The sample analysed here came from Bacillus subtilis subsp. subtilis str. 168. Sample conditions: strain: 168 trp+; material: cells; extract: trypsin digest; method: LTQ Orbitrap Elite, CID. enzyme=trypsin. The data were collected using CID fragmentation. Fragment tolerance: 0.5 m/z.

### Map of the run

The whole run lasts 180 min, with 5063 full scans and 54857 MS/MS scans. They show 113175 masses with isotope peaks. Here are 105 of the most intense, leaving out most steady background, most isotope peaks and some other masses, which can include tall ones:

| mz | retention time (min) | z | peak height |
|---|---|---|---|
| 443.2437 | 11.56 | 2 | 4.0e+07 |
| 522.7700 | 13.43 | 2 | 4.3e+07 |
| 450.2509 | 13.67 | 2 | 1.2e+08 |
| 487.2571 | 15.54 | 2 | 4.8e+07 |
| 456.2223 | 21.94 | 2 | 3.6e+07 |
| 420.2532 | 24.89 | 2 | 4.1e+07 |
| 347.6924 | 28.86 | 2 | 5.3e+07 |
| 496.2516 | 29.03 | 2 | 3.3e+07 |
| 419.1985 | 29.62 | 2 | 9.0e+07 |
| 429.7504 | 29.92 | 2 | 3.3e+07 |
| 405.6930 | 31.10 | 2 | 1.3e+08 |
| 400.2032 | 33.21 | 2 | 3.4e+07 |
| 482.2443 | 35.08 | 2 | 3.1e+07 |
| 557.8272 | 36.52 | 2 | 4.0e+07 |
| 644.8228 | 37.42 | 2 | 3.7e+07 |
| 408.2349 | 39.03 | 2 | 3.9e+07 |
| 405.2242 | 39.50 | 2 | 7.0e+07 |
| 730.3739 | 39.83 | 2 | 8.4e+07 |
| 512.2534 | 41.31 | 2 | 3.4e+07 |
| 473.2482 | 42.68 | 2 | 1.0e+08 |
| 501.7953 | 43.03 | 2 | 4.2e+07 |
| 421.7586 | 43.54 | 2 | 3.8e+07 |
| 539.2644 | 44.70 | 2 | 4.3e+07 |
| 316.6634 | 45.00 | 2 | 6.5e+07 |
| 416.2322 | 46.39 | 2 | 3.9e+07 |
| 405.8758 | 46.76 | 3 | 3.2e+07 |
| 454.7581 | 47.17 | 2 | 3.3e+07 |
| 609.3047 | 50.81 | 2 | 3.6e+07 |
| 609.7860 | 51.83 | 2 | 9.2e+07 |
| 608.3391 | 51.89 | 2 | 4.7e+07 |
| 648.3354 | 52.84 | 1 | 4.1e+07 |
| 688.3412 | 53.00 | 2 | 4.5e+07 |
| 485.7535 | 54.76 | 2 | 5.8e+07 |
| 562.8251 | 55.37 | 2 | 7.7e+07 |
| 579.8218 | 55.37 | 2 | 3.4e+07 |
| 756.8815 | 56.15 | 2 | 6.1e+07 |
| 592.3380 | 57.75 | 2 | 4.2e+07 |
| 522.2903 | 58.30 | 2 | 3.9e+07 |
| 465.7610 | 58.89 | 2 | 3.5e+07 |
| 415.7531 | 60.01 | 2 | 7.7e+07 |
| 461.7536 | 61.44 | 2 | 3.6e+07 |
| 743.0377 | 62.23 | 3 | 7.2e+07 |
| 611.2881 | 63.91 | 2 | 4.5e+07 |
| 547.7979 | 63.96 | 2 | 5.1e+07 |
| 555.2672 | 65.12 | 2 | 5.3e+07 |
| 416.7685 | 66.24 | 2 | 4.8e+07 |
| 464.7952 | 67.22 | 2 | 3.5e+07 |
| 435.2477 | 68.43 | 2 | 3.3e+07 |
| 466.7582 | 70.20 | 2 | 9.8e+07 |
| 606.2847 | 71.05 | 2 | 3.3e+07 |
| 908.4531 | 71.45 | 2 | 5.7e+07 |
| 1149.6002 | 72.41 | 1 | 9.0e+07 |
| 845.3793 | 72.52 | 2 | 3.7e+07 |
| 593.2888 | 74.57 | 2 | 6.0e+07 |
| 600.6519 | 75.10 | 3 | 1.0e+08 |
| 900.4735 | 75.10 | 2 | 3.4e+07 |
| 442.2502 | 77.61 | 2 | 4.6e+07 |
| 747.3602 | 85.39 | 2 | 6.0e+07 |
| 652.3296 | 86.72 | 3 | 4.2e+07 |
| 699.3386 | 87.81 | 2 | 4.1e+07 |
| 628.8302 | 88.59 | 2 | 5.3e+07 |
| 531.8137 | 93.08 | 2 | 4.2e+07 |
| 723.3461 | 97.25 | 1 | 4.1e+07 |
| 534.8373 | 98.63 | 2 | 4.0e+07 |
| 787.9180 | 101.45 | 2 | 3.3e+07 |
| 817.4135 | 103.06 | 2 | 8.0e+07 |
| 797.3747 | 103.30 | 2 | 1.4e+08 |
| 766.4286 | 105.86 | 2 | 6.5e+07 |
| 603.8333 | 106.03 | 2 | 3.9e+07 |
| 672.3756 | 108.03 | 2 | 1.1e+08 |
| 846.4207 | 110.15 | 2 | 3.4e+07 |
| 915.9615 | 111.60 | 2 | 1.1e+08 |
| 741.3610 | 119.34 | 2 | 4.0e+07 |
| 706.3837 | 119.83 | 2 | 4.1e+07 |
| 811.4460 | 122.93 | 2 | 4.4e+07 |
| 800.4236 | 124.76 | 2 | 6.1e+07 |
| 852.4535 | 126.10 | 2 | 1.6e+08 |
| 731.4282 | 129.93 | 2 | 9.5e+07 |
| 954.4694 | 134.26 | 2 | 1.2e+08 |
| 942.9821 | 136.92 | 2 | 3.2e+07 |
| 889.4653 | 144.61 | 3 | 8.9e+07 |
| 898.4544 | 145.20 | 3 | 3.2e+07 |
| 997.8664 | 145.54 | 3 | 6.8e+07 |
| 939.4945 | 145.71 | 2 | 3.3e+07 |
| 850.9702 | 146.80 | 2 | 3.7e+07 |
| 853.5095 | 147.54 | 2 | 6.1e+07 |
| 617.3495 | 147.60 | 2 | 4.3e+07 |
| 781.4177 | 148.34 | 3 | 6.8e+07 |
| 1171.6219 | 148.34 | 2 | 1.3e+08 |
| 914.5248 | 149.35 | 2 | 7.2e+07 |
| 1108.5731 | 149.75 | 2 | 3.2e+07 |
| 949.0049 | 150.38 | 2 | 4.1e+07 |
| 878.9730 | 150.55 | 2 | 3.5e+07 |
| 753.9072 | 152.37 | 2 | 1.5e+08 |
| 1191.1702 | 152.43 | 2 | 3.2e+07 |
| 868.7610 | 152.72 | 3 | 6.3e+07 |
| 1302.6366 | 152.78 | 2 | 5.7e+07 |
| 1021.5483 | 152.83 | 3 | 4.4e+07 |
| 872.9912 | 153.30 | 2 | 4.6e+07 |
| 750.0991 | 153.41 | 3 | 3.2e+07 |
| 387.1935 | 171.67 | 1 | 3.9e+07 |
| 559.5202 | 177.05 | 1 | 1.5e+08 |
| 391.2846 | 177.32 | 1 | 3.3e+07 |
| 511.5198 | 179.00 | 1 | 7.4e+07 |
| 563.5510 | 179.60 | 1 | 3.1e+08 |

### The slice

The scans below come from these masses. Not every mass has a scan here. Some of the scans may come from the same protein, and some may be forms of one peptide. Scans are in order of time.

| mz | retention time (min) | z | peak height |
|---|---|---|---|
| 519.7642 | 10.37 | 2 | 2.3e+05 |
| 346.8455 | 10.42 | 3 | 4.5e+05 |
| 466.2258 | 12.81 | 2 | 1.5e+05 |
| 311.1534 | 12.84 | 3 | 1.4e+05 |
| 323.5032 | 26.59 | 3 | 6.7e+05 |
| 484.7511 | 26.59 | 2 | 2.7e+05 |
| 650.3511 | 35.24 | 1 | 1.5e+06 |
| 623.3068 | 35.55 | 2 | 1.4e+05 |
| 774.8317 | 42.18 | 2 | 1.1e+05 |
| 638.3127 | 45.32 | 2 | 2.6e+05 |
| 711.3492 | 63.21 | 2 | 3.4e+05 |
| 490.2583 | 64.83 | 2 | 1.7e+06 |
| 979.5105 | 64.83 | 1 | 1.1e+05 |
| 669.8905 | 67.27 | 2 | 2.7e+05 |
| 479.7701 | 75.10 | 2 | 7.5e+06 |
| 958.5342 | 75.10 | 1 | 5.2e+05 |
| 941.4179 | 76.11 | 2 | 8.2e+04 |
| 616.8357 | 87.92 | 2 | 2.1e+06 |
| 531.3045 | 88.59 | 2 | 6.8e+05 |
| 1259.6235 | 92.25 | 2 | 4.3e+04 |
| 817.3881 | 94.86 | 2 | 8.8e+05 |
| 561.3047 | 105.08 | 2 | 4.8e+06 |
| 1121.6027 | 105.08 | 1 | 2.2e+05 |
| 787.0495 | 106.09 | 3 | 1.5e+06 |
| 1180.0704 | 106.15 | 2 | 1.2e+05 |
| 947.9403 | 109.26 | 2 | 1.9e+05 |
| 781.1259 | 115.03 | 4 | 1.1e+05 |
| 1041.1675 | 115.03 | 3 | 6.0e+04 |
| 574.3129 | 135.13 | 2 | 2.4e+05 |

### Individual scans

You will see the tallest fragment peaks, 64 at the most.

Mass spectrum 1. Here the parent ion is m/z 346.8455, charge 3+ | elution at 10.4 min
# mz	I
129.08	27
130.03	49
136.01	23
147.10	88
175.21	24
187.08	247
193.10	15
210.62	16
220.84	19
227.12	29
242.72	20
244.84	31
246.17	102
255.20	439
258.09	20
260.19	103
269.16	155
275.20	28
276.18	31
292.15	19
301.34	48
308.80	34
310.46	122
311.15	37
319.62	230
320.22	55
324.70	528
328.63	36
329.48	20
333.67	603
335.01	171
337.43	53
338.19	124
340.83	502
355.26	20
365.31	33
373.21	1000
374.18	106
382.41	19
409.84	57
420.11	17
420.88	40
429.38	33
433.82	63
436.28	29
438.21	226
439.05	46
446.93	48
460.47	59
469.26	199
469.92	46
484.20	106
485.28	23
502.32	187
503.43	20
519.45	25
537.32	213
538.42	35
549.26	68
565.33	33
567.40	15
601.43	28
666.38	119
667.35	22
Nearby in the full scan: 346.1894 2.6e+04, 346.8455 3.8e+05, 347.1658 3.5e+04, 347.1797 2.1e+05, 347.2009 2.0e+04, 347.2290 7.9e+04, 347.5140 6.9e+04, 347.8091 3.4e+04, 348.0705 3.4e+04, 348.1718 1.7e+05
Annotation: 147.10 is y1+ | 187.08 is y3++ | 260.19 is b6-H2O++ | 269.16 is b6++ | 276.18 is y2+ | 301.34 is y5++ | 324.70 is b7-H2O++ | 333.67 is b7++ | 340.83 is prec-H2O+++ | 365.31 is y7++ | 373.21 is y3+ | 374.18 is y3+ isotope | 433.82 is y8++ | 438.21 is b5+ | 439.05 is b5+ isotope | 446.93 is b9++ | 469.26 is y9++ | 484.20 is y4-H2O+ | 502.32 is y4+ | 503.43 is y4+ isotope | 537.32 is b6+ | 538.42 is b6+ isotope | 601.43 is y5+ | 666.38 is b7+ | 667.35 is b7+ isotope
First choice: TAHAGVEPEK 99%
Protein: Uncharacterized protein YqjE (yqjE, P54542)

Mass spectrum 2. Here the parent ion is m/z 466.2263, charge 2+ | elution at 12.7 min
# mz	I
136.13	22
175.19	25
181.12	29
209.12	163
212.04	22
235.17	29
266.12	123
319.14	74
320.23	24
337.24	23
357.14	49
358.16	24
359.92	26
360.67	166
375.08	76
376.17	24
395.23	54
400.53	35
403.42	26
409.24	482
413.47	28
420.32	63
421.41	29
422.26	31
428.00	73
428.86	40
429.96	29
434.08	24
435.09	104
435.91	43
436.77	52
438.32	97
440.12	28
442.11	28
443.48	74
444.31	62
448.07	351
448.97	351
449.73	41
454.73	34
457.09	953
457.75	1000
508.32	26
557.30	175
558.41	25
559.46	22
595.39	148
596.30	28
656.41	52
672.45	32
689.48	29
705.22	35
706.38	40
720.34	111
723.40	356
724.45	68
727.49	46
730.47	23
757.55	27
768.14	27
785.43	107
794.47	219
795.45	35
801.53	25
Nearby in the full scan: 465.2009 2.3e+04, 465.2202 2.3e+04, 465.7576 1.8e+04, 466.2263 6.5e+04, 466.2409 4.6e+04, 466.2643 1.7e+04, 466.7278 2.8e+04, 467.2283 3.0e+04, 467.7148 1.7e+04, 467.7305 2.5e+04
Annotation: 136.13 is Imm-Y | 212.04 is b2+ | 357.14 is b3-H2O+ | 360.67 is y5++ | 375.08 is b3+ | 376.17 is b3+ isotope | 409.24 is y6++ | 420.32 is y3+ | 457.09 is prec-H2O++ | 557.30 is y4+ | 558.41 is y4+ isotope | 720.34 is y5+ | 785.43 is b6+
First choice: NPYHC[+57.0215]LK 99%
Protein: NADH dehydrogenase-like protein YutJ (yutJ, O32117)

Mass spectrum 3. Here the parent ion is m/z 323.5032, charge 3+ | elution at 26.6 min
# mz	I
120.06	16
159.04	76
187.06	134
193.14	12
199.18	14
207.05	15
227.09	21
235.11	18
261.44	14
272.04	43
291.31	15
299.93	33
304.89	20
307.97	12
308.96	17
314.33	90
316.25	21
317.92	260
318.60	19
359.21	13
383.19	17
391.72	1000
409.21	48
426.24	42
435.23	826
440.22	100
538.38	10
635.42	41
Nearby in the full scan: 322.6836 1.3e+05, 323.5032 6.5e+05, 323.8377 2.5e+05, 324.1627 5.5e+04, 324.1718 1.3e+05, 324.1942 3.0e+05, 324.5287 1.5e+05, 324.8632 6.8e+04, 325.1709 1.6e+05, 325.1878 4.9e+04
Annotation: 159.04 is a2+ | 187.06 is b2+ | 316.25 is b3-H2O+ | 391.72 is y6++ | 409.21 is y3+ | 426.24 is y7-H2O++ | 435.23 is y7++ | 635.42 is y5+
First choice: VSFPEHPR 99%
Protein: NADH dehydrogenase-like protein YutJ (yutJ, O32117)

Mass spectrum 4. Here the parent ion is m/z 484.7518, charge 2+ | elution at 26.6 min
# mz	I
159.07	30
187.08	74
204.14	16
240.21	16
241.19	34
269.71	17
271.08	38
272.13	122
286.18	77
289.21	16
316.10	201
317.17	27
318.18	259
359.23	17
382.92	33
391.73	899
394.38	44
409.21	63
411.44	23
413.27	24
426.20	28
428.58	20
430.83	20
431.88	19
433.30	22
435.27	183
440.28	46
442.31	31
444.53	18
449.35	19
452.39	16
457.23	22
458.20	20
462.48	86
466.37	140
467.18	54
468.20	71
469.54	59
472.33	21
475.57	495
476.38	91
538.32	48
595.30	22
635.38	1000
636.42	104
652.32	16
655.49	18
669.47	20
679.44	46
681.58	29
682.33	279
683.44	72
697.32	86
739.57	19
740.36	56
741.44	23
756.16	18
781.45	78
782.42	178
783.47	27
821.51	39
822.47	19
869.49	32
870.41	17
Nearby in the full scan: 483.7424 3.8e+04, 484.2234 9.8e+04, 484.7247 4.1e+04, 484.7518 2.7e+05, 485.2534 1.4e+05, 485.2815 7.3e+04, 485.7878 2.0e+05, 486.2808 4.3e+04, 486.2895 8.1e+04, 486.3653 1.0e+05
The same neutral mass as scan 3, in a different charge state and at about the same time. The peaks in common include that scan's b2+, y3+, y5+, y6++ and y7++.
Annotation: 159.07 is a2+ | 187.08 is b2+ | 272.13 is y2+ | 316.10 is b3-H2O+ | 318.18 is y5++ | 391.73 is y6++ | 409.21 is y3+ | 413.27 is b4-H2O+ | 435.27 is y7++ | 475.57 is prec-H2O++ | 538.32 is y4+ | 635.38 is y5+ | 636.42 is y5+ isotope | 679.44 is b6-H2O+ | 697.32 is b6+ | 782.42 is y6+ | 783.47 is y6+ isotope | 869.49 is y7+ | 870.41 is y7+ isotope
First choice: VSFPEHPR 99%
Protein: NADH dehydrogenase-like protein YutJ (yutJ, O32117)

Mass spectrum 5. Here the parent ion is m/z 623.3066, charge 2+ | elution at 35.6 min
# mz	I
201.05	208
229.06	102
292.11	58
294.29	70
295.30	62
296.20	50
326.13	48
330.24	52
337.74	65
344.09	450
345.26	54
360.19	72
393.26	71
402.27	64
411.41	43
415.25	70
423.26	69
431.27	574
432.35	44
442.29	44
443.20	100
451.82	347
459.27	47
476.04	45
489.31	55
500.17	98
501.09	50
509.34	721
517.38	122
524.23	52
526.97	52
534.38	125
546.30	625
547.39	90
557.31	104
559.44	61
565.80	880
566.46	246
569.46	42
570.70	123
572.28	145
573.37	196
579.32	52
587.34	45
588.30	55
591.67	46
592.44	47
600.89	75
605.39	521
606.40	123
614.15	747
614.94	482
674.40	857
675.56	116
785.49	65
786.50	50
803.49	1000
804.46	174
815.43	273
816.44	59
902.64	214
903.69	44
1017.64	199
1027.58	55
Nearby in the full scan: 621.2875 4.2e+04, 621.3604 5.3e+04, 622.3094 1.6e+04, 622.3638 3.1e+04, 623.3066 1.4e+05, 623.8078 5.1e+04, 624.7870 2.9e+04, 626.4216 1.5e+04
Annotation: 201.05 is a2+ | 229.06 is b2+ | 326.13 is b3-H2O+ | 337.74 is y6++ | 344.09 is b3+ | 360.19 is y3+ | 402.27 is y7++ | 415.25 is a4+ | 431.27 is y4+ | 432.35 is y4+ isotope | 443.20 is b4+ | 451.82 is y8++ | 509.34 is y9++ | 546.30 is y5+ | 547.39 is y5+ isotope | 565.80 is y10++ | 572.28 is b5+ | 614.15 is prec-H2O++ | 674.40 is y6+ | 675.56 is y6+ isotope | 785.49 is y7-H2O+ | 803.49 is y7+ | 804.46 is y7+ isotope | 815.43 is b7+ | 816.44 is b7+ isotope | 902.64 is y8+ | 903.69 is y8+ isotope | 1017.64 is y9+
First choice: DLDVEKDAQGR 99%
Protein: NADH dehydrogenase-like protein YutJ (yutJ, O32117)

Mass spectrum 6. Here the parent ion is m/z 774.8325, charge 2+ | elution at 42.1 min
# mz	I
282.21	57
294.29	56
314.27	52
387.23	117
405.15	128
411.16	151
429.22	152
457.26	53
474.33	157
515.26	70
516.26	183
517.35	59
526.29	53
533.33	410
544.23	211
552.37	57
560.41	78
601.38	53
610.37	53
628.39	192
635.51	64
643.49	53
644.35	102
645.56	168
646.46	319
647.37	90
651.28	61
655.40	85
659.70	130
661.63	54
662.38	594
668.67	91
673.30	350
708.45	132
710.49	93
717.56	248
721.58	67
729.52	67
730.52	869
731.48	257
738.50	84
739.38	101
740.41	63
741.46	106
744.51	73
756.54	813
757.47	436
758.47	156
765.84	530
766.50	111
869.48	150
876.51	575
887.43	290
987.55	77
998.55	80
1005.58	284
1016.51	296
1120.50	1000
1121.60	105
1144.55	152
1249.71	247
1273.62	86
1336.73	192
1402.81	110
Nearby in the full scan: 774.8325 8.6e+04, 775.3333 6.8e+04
Annotation: 282.21 is b3-H2O+ | 387.23 is y3-H2O+ | 405.15 is y3+ | 411.16 is b4-H2O+ | 429.22 is b4+ | 515.26 is y4-H2O+ | 516.26 is a5+ or y4-NH3+ | 526.29 is b5-H2O+ | 533.33 is y4+ | 544.23 is b5+ | 644.35 is y5-H2O+ | 662.38 is y5+ | 673.30 is b6+ | 708.45 is y12-H2O++ | 717.56 is y12++ | 765.84 is prec-H2O++ | 869.48 is b8-H2O+ | 876.51 is y7+ | 887.43 is b8+ | 987.55 is y8-H2O+ | 998.55 is b9-H2O+ | 1005.58 is y8+ | 1016.51 is b9+ | 1120.50 is y9+ | 1121.60 is y9+ isotope | 1144.55 is b10+ | 1249.71 is y10+ | 1273.62 is b11+ | 1336.73 is y11+
First choice: DPSEDETLEQEEK 99%
Protein: Uncharacterized protein YqhQ (yqhQ, P54515)

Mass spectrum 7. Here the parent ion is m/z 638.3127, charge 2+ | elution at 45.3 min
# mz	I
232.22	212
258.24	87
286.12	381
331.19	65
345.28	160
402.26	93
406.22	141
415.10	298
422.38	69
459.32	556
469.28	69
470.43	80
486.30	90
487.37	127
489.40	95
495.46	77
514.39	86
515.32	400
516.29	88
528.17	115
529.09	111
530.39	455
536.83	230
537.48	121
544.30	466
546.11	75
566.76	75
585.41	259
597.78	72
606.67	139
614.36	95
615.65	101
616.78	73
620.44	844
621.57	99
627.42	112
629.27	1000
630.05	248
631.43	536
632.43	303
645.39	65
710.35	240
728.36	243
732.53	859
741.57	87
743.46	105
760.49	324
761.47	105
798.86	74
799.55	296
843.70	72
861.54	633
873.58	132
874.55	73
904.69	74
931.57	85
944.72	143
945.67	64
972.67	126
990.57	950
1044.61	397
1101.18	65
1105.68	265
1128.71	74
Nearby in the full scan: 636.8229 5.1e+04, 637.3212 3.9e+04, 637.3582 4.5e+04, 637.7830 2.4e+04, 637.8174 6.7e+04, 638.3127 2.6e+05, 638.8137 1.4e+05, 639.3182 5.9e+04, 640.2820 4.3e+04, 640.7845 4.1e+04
Annotation: 232.22 is y2+ | 258.24 is a2+ | 286.12 is b2+ | 345.28 is y3+ | 422.38 is y8-H2O++ | 459.32 is y4+ | 530.39 is y5+ | 544.30 is b4+ | 614.36 is y6-NH3+ | 627.42 is b5-H2O+ | 629.27 is prec-H2O++ | 631.43 is y6+ | 645.39 is b5+ | 728.36 is b6-H2O+ | 732.53 is y7+ | 861.54 is y8+ | 931.57 is b8+ | 990.57 is y9+ | 1044.61 is b9+ | 1105.68 is y10+
First choice: [+57.0215]-IDEETTANIGR 90%
Protein: Uncharacterized protein YqjE (yqjE, P54542)

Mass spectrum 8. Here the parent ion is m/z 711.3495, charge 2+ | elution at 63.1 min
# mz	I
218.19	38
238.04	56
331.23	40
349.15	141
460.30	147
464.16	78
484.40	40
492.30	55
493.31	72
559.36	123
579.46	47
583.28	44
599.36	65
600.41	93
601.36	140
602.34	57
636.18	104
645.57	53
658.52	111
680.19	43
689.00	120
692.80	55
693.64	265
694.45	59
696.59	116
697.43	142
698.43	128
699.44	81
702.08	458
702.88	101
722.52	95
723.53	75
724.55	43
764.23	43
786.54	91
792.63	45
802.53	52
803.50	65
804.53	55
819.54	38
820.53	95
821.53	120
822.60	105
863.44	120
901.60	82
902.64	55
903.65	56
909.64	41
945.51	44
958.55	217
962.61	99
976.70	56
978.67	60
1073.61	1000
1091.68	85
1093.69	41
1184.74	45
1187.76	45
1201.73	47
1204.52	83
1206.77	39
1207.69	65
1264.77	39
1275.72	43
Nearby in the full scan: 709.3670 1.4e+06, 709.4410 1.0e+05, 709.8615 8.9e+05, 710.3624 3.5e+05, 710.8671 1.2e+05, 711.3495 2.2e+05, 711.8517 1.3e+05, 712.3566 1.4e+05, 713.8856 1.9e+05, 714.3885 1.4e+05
Annotation: 218.19 is y2+ | 349.15 is b2+ | 460.30 is y4+ | 464.16 is b3+ | 493.31 is a4+ | 559.36 is y5+ | 601.36 is y11++ | 636.18 is b5+ | 658.52 is y6+ | 702.08 is prec-H2O++ | 764.23 is b6+ | 786.54 is y7+ | 863.44 is b7+ | 901.60 is y8+ | 902.64 is y8+ isotope | 945.51 is b8-NH3+ | 958.55 is y9+ | 962.61 is b8+ | 1073.61 is y10+ | 1201.73 is y11+ | 1204.52 is b10+ | 1275.72 is b11+
First choice: [+57.0215]-YQDGDQVVEIAK 85%
Protein: Uncharacterized protein YqjE (yqjE, P54542)

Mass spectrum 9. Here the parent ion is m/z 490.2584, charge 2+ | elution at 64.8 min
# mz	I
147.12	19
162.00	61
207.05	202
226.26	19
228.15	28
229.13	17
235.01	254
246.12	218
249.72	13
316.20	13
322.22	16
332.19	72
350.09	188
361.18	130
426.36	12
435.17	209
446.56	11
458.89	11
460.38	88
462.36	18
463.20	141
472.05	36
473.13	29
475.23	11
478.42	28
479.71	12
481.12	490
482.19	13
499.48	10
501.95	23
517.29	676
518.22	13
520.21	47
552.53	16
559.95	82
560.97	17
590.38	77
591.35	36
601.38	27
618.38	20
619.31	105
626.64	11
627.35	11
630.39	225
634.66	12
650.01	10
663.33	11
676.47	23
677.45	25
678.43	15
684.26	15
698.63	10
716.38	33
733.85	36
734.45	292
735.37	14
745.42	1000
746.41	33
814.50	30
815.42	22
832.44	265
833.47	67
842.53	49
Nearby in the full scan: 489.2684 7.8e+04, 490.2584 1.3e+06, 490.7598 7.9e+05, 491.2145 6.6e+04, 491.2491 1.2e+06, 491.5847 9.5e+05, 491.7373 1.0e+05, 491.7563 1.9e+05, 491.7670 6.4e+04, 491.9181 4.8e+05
Annotation: 207.05 is a2+ | 228.15 is y2-H2O+ | 235.01 is b2+ | 246.12 is y2+ | 332.19 is b3-H2O+ | 350.09 is b3+ | 361.18 is y3+ | 460.38 is y4+ | 463.20 is b4+ | 481.12 is prec-H2O++ | 517.29 is y5+ | 518.22 is y5+ isotope | 520.21 is b5+ | 601.38 is b6-H2O+ | 619.31 is b6+ | 630.39 is y6+ | 716.38 is b7-H2O+ | 734.45 is b7+ | 735.37 is b7+ isotope | 745.42 is y7+ | 746.41 is y7+ isotope | 814.50 is y8-H2O+ | 832.44 is y8+
First choice: FSDLGVDVK 99%
Protein: Uncharacterized protein YqjE (yqjE, P54542)

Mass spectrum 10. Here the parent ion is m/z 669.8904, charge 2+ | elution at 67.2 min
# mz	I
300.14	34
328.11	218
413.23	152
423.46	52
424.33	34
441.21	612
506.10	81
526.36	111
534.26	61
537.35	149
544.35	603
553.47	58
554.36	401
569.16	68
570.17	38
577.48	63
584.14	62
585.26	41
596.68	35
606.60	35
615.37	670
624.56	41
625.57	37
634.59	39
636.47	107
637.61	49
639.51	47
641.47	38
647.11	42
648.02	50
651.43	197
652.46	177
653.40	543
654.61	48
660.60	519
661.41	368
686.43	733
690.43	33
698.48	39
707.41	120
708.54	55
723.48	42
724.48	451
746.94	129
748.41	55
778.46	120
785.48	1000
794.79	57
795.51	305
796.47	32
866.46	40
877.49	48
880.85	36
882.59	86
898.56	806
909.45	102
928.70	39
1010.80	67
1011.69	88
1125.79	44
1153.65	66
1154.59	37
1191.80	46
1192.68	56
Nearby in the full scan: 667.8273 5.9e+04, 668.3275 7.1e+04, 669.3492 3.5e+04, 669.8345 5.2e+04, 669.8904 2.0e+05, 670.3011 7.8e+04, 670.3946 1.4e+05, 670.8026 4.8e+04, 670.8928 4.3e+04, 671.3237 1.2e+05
Annotation: 300.14 is a3+ | 328.11 is b3+ | 413.23 is a4+ | 441.21 is b4+ | 526.36 is a5+ or y5-H2O+ | 537.35 is b5-NH3+ | 544.35 is y5+ | 554.36 is b5+ | 615.37 is y6+ | 636.47 is b6-NH3+ | 637.61 is b6-NH3+ isotope | 653.40 is b6+ | 660.60 is prec-H2O++ | 686.43 is y7+ | 707.41 is b7-NH3+ | 708.54 is b7-NH3+ isotope | 724.48 is b7+ | 778.46 is b8-NH3+ | 785.48 is y8+ | 795.51 is b8+ | 796.47 is b8+ isotope | 898.56 is y9+ | 1011.69 is y10+ | 1125.79 is y11+ | 1192.68 is b12+
First choice: [+57.0215]-VGNIIVAAPTQAK 70%
Protein: Uncharacterized protein YqjE (yqjE, P54542), if the peptide is right

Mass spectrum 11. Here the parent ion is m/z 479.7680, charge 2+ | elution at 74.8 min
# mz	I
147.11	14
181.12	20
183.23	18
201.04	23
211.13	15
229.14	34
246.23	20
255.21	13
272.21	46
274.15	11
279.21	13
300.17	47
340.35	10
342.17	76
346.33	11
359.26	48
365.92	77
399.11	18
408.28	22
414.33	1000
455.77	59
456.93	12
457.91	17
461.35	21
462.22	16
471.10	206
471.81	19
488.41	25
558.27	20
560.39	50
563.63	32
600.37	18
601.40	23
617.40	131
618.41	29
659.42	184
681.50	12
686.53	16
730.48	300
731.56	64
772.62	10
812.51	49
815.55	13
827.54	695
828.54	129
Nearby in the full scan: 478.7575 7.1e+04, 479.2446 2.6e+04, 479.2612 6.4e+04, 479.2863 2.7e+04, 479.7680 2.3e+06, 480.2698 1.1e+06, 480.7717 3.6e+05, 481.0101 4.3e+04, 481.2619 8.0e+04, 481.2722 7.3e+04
Annotation: 147.11 is y1+ | 201.04 is a2+ | 229.14 is b2+ | 246.23 is y2+ | 300.17 is y5-H2O++ | 342.17 is b3+ | 359.26 is y3+ | 365.92 is y6++ | 414.33 is y7++ | 471.10 is prec-H2O++ | 488.41 is y4+ | 617.40 is y5+ | 618.41 is y5+ isotope | 730.48 is y6+ | 731.56 is y6+ isotope | 812.51 is b7+ | 827.54 is y7+ | 828.54 is y7+ isotope
First choice: MPIEELVK 99%
Protein: Uncharacterized protein YqjE (yqjE, P54542)

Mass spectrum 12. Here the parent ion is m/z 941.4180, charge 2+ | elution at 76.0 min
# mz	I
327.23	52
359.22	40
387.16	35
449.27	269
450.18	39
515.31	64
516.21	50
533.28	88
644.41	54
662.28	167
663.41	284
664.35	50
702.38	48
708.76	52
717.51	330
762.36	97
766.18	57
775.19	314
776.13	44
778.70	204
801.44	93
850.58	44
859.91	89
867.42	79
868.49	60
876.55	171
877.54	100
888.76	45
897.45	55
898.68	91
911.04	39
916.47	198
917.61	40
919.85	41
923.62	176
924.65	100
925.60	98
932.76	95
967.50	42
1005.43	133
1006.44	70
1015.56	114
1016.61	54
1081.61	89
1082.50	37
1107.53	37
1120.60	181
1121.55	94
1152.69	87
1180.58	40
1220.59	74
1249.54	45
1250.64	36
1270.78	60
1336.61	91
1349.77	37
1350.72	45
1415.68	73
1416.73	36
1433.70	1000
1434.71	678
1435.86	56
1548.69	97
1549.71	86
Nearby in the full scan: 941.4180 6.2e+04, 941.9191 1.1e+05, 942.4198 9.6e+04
Relative to scan 6, the neutral mass is about 333.17 Da heavier. The peaks in common include scan 6's y4+, y5+, y7+, y8+, y9+, y10+, y11+ and y12++. Moved by the same mass: scan 6's b4+ to 762.36 (b7+ here), b8+ to 1220.59 (b11+ here), b9+ to 1349.77 (b12+ here).
Annotation: 387.16 is y3-H2O+ | 449.27 is b4+ | 450.18 is b4+ isotope | 515.31 is y4-H2O+ | 533.28 is y4+ | 644.41 is y5-H2O+ | 662.28 is y5+ | 717.51 is y12++ | 762.36 is b7+ | 775.19 is y6+ or y13++ | 859.91 is y15++ | 876.55 is y7+ | 932.76 is prec-H2O++ | 1005.43 is y8+ | 1107.53 is b10+ | 1120.60 is y9+ | 1121.55 is y9+ isotope | 1220.59 is b11+ | 1249.54 is y10+ | 1250.64 is y10+ isotope | 1336.61 is y11+ | 1349.77 is b12+ | 1415.68 is y12-H2O+ | 1433.70 is y12+ | 1434.71 is y12+ isotope | 1548.69 is y13+ | 1549.71 is y13+ isotope
First choice: YGLDPSEDETLEQEEK 99%
Protein: Uncharacterized protein YqhQ (yqhQ, P54515)

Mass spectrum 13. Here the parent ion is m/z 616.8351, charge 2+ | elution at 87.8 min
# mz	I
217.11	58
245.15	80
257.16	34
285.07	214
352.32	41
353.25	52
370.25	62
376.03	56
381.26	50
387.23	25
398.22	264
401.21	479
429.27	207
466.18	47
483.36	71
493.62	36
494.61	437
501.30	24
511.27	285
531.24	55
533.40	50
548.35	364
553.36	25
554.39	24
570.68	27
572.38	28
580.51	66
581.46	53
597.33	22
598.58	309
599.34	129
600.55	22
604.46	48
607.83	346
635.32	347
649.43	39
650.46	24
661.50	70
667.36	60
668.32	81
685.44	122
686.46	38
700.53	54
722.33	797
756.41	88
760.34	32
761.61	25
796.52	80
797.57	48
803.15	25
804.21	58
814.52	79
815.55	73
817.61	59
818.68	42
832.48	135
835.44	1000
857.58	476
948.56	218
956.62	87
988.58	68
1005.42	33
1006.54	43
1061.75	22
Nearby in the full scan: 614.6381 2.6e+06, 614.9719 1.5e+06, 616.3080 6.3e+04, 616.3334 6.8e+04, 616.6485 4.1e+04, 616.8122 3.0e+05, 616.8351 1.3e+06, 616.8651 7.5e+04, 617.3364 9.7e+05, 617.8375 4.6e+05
Annotation: 257.16 is a3+ | 285.07 is b3+ | 370.25 is a4+ | 381.26 is b4-NH3+ | 398.22 is b4+ | 401.21 is y3+ | 483.36 is a5+ | 511.27 is b5+ | 548.35 is y4+ | 607.83 is prec-H2O++ | 635.32 is y5+ | 667.36 is b7-H2O+ | 668.32 is b7-NH3+ | 685.44 is b7+ | 686.46 is b7+ isotope | 722.33 is y6+ | 814.52 is b8-H2O+ | 832.48 is b8+ | 835.44 is y7+ | 948.56 is y8+ | 1061.75 is y9+
First choice: GNLILSSFPER 99%
Protein: NADH dehydrogenase-like protein YutJ (yutJ, O32117)

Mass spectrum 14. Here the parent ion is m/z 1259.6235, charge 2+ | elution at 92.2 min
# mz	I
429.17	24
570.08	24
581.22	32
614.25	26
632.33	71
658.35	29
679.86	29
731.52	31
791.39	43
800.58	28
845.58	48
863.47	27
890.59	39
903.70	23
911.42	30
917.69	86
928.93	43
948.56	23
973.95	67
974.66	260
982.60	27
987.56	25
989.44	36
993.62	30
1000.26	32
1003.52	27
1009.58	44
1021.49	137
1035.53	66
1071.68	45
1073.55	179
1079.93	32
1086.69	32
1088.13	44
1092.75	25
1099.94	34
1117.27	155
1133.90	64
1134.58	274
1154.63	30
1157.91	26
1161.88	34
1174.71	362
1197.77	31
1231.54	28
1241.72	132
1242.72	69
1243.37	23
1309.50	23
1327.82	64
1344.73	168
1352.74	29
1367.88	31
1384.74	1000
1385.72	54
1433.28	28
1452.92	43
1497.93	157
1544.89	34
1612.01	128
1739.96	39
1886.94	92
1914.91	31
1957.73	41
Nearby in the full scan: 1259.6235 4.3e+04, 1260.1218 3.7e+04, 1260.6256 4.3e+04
Annotation: 731.52 is y6+ | 845.58 is y7+ | 974.66 is y8+ | 993.62 is a8+ | 1003.52 is b8-H2O+ | 1021.49 is b8+ | 1073.55 is y9+ | 1134.58 is b9+ | 1174.71 is y10+ | 1231.54 is b10+ | 1327.82 is b11-NH3+ | 1344.73 is b11+ | 1384.74 is y12+ | 1385.72 is y12+ isotope | 1497.93 is y13+ | 1544.89 is b13+ | 1612.01 is y14+ | 1739.96 is y15+ | 1886.94 is b16+
First choice: VINC[+57.0215]YEQNLPITVENVQNQSR 99%
Protein: Uncharacterized protein YqhQ (yqhQ, P54515)

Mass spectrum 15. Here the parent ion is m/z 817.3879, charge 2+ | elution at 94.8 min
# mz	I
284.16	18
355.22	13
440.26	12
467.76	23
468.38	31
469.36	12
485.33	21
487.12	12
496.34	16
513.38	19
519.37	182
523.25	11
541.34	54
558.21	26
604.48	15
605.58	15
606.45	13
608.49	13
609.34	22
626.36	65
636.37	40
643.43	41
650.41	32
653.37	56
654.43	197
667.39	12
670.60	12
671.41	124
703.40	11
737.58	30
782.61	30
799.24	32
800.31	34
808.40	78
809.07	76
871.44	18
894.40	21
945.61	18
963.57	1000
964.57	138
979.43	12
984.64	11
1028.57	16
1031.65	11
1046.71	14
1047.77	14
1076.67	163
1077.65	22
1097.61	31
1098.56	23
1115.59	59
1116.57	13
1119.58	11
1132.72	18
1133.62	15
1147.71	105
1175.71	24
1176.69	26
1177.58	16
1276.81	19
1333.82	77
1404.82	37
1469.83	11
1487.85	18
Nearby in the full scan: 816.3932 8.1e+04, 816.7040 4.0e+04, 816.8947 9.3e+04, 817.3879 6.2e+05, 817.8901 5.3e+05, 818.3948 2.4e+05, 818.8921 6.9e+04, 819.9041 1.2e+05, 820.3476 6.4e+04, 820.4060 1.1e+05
Annotation: 519.37 is y4+ | 541.34 is b5-NH3+ | 558.21 is b5+ | 643.43 is a6+ | 650.41 is y5+ | 653.37 is b6-H2O+ | 654.43 is b6-NH3+ | 671.41 is b6+ | 737.58 is y6+ | 808.40 is prec-H2O++ | 963.57 is y8+ | 964.57 is y8+ isotope | 1076.67 is y9+ | 1077.65 is y9+ isotope | 1097.61 is b10-H2O+ | 1115.59 is b10+ | 1116.57 is b10+ isotope | 1147.71 is y10+ | 1333.82 is y12+
First choice: WNGEALPESMPQFK 99%
Protein: NADH dehydrogenase-like protein YutJ (yutJ, O32117)

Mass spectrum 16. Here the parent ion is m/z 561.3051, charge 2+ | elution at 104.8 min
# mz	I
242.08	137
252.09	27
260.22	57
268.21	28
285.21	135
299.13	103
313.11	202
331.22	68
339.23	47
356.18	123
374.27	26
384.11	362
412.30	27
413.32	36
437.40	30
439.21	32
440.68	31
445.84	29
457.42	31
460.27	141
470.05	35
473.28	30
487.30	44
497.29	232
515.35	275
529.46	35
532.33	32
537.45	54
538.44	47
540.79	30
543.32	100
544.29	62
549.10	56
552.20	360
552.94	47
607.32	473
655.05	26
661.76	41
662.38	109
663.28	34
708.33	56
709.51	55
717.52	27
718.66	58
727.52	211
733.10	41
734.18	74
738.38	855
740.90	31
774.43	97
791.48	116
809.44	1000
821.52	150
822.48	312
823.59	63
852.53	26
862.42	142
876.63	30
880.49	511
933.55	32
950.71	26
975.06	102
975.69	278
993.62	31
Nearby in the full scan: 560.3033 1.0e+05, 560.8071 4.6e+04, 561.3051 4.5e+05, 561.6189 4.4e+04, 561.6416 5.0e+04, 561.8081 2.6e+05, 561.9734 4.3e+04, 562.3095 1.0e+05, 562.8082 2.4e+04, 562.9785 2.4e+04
Annotation: 242.08 is b3+ | 260.22 is y2+ | 285.21 is a4+ | 313.11 is b4+ | 331.22 is y3+ | 356.18 is a5+ | 384.11 is b5+ | 460.27 is y4+ | 487.30 is a6+ | 497.29 is b6-H2O+ or y9++ | 515.35 is b6+ | 552.20 is prec-H2O++ | 607.32 is y5+ | 662.38 is b7+ | 663.28 is b7+ isotope | 738.38 is y6+ | 791.48 is b8+ | 809.44 is y7+ | 862.42 is b9+ | 880.49 is y8+ | 975.69 is b10+ | 993.62 is y9+
First choice: AGLAAMFEAIK 99%
Protein: Uncharacterized protein YqjE (yqjE, P54542)

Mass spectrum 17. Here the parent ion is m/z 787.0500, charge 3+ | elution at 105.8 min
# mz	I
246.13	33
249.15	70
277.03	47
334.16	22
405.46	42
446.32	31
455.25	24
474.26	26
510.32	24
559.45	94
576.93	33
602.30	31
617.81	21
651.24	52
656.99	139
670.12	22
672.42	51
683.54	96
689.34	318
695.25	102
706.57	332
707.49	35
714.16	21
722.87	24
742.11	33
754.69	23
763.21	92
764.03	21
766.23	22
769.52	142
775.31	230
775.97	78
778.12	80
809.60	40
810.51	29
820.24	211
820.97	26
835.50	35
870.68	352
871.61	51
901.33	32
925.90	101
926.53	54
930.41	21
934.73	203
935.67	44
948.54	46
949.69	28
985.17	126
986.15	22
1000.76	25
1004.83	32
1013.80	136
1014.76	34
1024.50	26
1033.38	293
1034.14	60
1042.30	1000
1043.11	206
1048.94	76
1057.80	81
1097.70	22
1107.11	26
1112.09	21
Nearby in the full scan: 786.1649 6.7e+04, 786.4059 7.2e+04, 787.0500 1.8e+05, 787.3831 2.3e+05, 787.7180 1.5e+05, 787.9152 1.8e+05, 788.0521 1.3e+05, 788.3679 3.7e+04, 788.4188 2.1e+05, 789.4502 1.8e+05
Annotation: 246.13 is y2+ | 249.15 is a2+ | 277.03 is b2+ | 334.16 is b3+ | 446.32 is y4+ | 474.26 is b5-H2O+ | 559.45 is y5+ | 576.93 is y10++ | 602.30 is b6-H2O+ | 656.99 is y11++ | 672.42 is y6+ | 695.25 is y19+++ | 706.57 is y12++ | 763.21 is y13++ | 775.97 is b14++ | 809.60 is y7+ | 820.24 is y14++ | 870.68 is y15++ | 925.90 is y16-H2O++ or y16-NH3++ | 930.41 is b9-H2O+ | 934.73 is y16++ | 985.17 is y17++ | 1013.80 is y18++ | 1033.38 is y19-H2O++ or y19-NH3++ | 1042.30 is y19++ | 1057.80 is b19++
First choice: FEGGTQTNIVC[+57.0215]DEVHILAEAR 99%
Protein: Uncharacterized protein YqjE (yqjE, P54542)

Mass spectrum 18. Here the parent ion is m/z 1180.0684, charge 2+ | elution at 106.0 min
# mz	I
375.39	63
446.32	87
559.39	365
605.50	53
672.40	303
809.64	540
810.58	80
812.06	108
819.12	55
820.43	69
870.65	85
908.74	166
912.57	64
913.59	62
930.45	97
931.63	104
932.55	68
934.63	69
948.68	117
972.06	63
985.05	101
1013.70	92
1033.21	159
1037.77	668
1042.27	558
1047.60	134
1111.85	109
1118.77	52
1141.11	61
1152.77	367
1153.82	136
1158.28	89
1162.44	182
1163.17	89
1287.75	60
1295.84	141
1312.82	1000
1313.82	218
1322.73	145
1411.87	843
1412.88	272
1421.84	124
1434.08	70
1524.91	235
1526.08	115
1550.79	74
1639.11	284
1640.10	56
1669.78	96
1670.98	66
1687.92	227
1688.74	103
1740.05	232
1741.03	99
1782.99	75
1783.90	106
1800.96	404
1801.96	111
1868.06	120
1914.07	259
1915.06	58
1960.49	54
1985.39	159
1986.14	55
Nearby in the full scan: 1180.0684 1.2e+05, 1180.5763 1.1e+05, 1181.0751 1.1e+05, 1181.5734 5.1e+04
Same neutral mass as scan 17, in a different charge state and at about the same time. Shared peaks include that scan's y5+, y6+, y7+, y15++, y16++, y17++, y18++ and y19++.
Annotation: 375.39 is y3+ | 446.32 is y4+ | 559.39 is y5+ | 672.40 is y6+ | 809.64 is y7+ | 810.58 is y7+ isotope | 870.65 is y15++ | 908.74 is y8+ | 930.45 is b9-H2O+ | 931.63 is b9-NH3+ | 932.55 is b9-NH3+ isotope | 934.63 is y16++ | 948.68 is b9+ | 985.05 is y17++ | 1013.70 is y18++ | 1033.21 is y19-H2O++ | 1037.77 is y9+ | 1042.27 is y19++ | 1047.60 is b10+ | 1152.77 is y10+ | 1153.82 is y10+ isotope | 1295.84 is y11-NH3+ | 1312.82 is y11+ | 1313.82 is y11+ isotope | 1322.73 is b12+ | 1411.87 is y12+ | 1412.88 is y12+ isotope | 1524.91 is y13+ | 1526.08 is y13+ isotope | 1550.79 is b14+ | 1639.11 is y14+ | 1640.10 is y14+ isotope | 1687.92 is b15+ | 1688.74 is b15+ isotope | 1740.05 is y15+ | 1741.03 is y15+ isotope | 1782.99 is b16-H2O+ | 1783.90 is b16-NH3+ | 1800.96 is b16+ | 1801.96 is b16+ isotope | 1868.06 is y16+ | 1914.07 is b17+ | 1915.06 is b17+ isotope
First choice: FEGGTQTNIVC[+57.0215]DEVHILAEAR 99%
Protein: Uncharacterized protein YqjE (yqjE, P54542)

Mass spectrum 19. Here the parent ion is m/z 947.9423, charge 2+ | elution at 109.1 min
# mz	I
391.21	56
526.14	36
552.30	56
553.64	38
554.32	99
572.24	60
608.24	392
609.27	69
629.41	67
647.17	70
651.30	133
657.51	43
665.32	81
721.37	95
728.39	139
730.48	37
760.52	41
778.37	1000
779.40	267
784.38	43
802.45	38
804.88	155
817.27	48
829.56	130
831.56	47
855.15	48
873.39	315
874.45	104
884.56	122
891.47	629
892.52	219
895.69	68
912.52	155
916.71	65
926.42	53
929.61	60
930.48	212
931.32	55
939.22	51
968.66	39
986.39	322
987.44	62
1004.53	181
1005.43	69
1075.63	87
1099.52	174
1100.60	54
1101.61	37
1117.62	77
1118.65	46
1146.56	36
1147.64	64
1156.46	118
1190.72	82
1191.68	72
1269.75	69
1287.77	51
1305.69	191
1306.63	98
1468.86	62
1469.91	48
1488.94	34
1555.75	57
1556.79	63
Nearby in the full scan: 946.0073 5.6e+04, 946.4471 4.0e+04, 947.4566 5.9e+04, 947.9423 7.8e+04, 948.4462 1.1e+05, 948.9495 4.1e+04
Annotation: 391.21 is y3+ | 572.24 is b5-H2O+ | 608.24 is y5+ | 609.27 is y5+ isotope | 721.37 is y6+ | 778.37 is y7+ | 779.40 is y7+ isotope | 802.45 is b7-H2O+ | 873.39 is b8-H2O+ | 874.45 is b8-H2O+ isotope | 891.47 is y8+ | 892.52 is y8+ isotope | 1004.53 is y9+ or b9+ | 1075.63 is y10+ | 1099.52 is b10-H2O+ | 1117.62 is b10+ | 1118.65 is b10+ isotope | 1156.46 is b11-H2O+ | 1190.72 is y11+ | 1191.68 is y11+ isotope | 1269.75 is b12-H2O+ | 1287.77 is b12+ | 1305.69 is y12+ | 1306.63 is y12+ isotope | 1468.86 is y13+ | 1469.91 is y13+ isotope | 1555.75 is y14+ | 1556.79 is y14+ isotope
First choice: EPISYDDAIIGLGC[+57.0215]EDK 99%
Protein: NADH dehydrogenase-like protein YutJ (yutJ, O32117)

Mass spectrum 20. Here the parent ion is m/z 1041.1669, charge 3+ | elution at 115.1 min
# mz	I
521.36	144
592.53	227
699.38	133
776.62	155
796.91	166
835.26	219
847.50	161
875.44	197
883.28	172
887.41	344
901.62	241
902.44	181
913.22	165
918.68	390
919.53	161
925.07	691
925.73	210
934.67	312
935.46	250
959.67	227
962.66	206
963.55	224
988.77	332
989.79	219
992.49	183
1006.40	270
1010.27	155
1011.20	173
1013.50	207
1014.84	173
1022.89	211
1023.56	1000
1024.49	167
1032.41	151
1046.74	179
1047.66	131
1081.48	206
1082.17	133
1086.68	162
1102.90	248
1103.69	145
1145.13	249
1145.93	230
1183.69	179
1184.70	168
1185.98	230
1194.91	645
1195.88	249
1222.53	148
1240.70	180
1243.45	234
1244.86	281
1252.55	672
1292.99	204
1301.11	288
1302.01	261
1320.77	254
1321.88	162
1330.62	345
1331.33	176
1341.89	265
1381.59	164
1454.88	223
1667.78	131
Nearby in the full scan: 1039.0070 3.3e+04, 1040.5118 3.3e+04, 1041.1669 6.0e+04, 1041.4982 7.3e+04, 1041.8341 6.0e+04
Annotation: 521.36 is y4+ | 592.53 is y11++ | 887.41 is y25+++ | 901.62 is y17++ or y8-NH3+ | 918.68 is y8+ | 919.53 is y8+ isotope | 925.07 is y26+++ | 963.55 is y27+++ | 1046.74 is y10+ | 1047.66 is y10+ isotope | 1081.48 is y20++ | 1102.90 is b21++ | 1145.13 is y21++ | 1183.69 is y11+ | 1184.70 is y11+ isotope | 1194.91 is y22++ | 1240.70 is y12+ | 1244.86 is b24++ | 1252.55 is y23++ | 1320.77 is b12+ | 1321.88 is b12+ isotope | 1330.62 is y25++ | 1341.89 is y13+ | 1381.59 is b26++ | 1454.88 is y14+ | 1667.78 is b15+
First choice: FSDLGVDVKEDDTMDITGHGAGNLIC[+57.0215]TLK 99%
Protein: Uncharacterized protein YqjE (yqjE, P54542)

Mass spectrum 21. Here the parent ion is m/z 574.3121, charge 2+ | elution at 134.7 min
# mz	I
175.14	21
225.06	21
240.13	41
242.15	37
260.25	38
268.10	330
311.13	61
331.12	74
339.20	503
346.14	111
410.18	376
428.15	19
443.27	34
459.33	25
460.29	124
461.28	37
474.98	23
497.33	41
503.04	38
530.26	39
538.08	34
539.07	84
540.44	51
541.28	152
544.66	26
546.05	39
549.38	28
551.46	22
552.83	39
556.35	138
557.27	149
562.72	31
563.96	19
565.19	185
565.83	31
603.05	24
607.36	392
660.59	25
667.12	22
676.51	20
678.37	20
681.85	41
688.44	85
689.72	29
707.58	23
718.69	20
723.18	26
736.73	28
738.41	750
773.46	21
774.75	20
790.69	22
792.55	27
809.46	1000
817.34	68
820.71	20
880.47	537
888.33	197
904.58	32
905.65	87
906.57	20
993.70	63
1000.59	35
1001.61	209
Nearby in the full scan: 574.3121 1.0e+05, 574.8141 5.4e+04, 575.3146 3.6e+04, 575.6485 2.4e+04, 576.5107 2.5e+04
Against scan 16, this peptide measures about 26.01 Da heavier. Recurring here: that scan's y2+, y3+, y4+, y5+, y6+, y7+ and y8+. Shifted by that mass: scan 16's b3+ to 268.10, b4+ to 339.20, b5+ to 410.18, b6+ to 541.28, b7+ to 688.44.
Annotation: 240.13 is a3+ | 242.15 is y2-H2O+ | 260.25 is y2+ | 268.10 is b3+ | 311.13 is a4+ | 331.12 is y3+ | 339.20 is b4+ | 410.18 is b5+ | 443.27 is y4-NH3+ | 460.29 is y4+ | 461.28 is y4+ isotope | 541.28 is b6+ | 565.19 is prec-H2O++ | 607.36 is y5+ | 688.44 is b7+ | 738.41 is y6+ | 809.46 is y7+ | 817.34 is b8+ | 880.47 is y8+ | 888.33 is b9+ | 1001.61 is b10+
First choice: [+26.0157]-AGLAAMFEAIK 90%
Protein: Uncharacterized protein YqjE (yqjE, P54542)

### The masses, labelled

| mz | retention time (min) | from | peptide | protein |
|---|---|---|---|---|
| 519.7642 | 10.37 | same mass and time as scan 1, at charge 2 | TAHAGVEPEK | yqjE |
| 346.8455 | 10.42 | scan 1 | TAHAGVEPEK | yqjE |
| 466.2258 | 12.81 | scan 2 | NPYHC[+57.0215]LK | yutJ |
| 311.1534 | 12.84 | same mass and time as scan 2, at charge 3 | NPYHC[+57.0215]LK | yutJ |
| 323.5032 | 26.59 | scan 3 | VSFPEHPR | yutJ |
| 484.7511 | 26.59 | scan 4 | VSFPEHPR | yutJ |
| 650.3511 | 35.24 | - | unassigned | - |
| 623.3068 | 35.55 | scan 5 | DLDVEKDAQGR | yutJ |
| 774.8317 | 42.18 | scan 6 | DPSEDETLEQEEK | yqhQ |
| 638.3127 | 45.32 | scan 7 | [+57.0215]-IDEETTANIGR | yqjE |
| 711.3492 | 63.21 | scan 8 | [+57.0215]-YQDGDQVVEIAK | yqjE |
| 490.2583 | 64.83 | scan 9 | FSDLGVDVK | yqjE |
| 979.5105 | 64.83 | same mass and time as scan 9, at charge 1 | FSDLGVDVK | yqjE |
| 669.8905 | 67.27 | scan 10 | [+57.0215]-VGNIIVAAPTQAK (uncertain) | yqjE, if the peptide is right |
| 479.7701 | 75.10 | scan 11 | MPIEELVK | yqjE |
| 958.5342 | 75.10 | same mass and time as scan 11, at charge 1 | MPIEELVK | yqjE |
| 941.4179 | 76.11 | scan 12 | YGLDPSEDETLEQEEK | yqhQ |
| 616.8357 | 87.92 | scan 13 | GNLILSSFPER | yutJ |
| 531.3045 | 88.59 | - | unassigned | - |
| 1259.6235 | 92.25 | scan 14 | VINC[+57.0215]YEQNLPITVENVQNQSR | yqhQ |
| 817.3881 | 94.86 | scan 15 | WNGEALPESMPQFK | yutJ |
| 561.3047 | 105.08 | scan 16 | AGLAAMFEAIK | yqjE |
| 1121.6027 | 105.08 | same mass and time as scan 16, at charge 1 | AGLAAMFEAIK | yqjE |
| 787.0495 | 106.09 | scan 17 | FEGGTQTNIVC[+57.0215]DEVHILAEAR | yqjE |
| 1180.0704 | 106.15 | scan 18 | FEGGTQTNIVC[+57.0215]DEVHILAEAR | yqjE |
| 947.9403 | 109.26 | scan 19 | EPISYDDAIIGLGC[+57.0215]EDK | yutJ |
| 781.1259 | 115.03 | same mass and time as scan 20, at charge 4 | FSDLGVDVKEDDTMDITGHGAGNLIC[+57.0215]TLK | yqjE |
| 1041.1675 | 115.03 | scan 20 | FSDLGVDVKEDDTMDITGHGAGNLIC[+57.0215]TLK | yqjE |
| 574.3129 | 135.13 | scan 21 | [+26.0157]-AGLAAMFEAIK | yqjE |

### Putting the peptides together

- Scans 1, 7, 8, 9, 11, 16, 17, 18, 20 and 21: 8 peptides of Uncharacterized protein YqjE (yqjE, P54542). These scans cover residues 35-63, 109-119, 189-198, 218-249, 291-302 and 350-357 of its 371 residues. Scan 10 may belong here too.
- Scans 2, 3, 4, 5, 13, 15 and 19: 6 peptides of NADH dehydrogenase-like protein YutJ (yutJ, O32117). These scans cover residues 37-43, 61-68, 92-108, 175-185, 241-251 and 299-312 of its 355 residues.
- Scans 6, 12 and 14: 3 peptides of Uncharacterized protein YqhQ (yqhQ, P54515). These scans cover residues 84-99 and 184-204 of its 318 residues.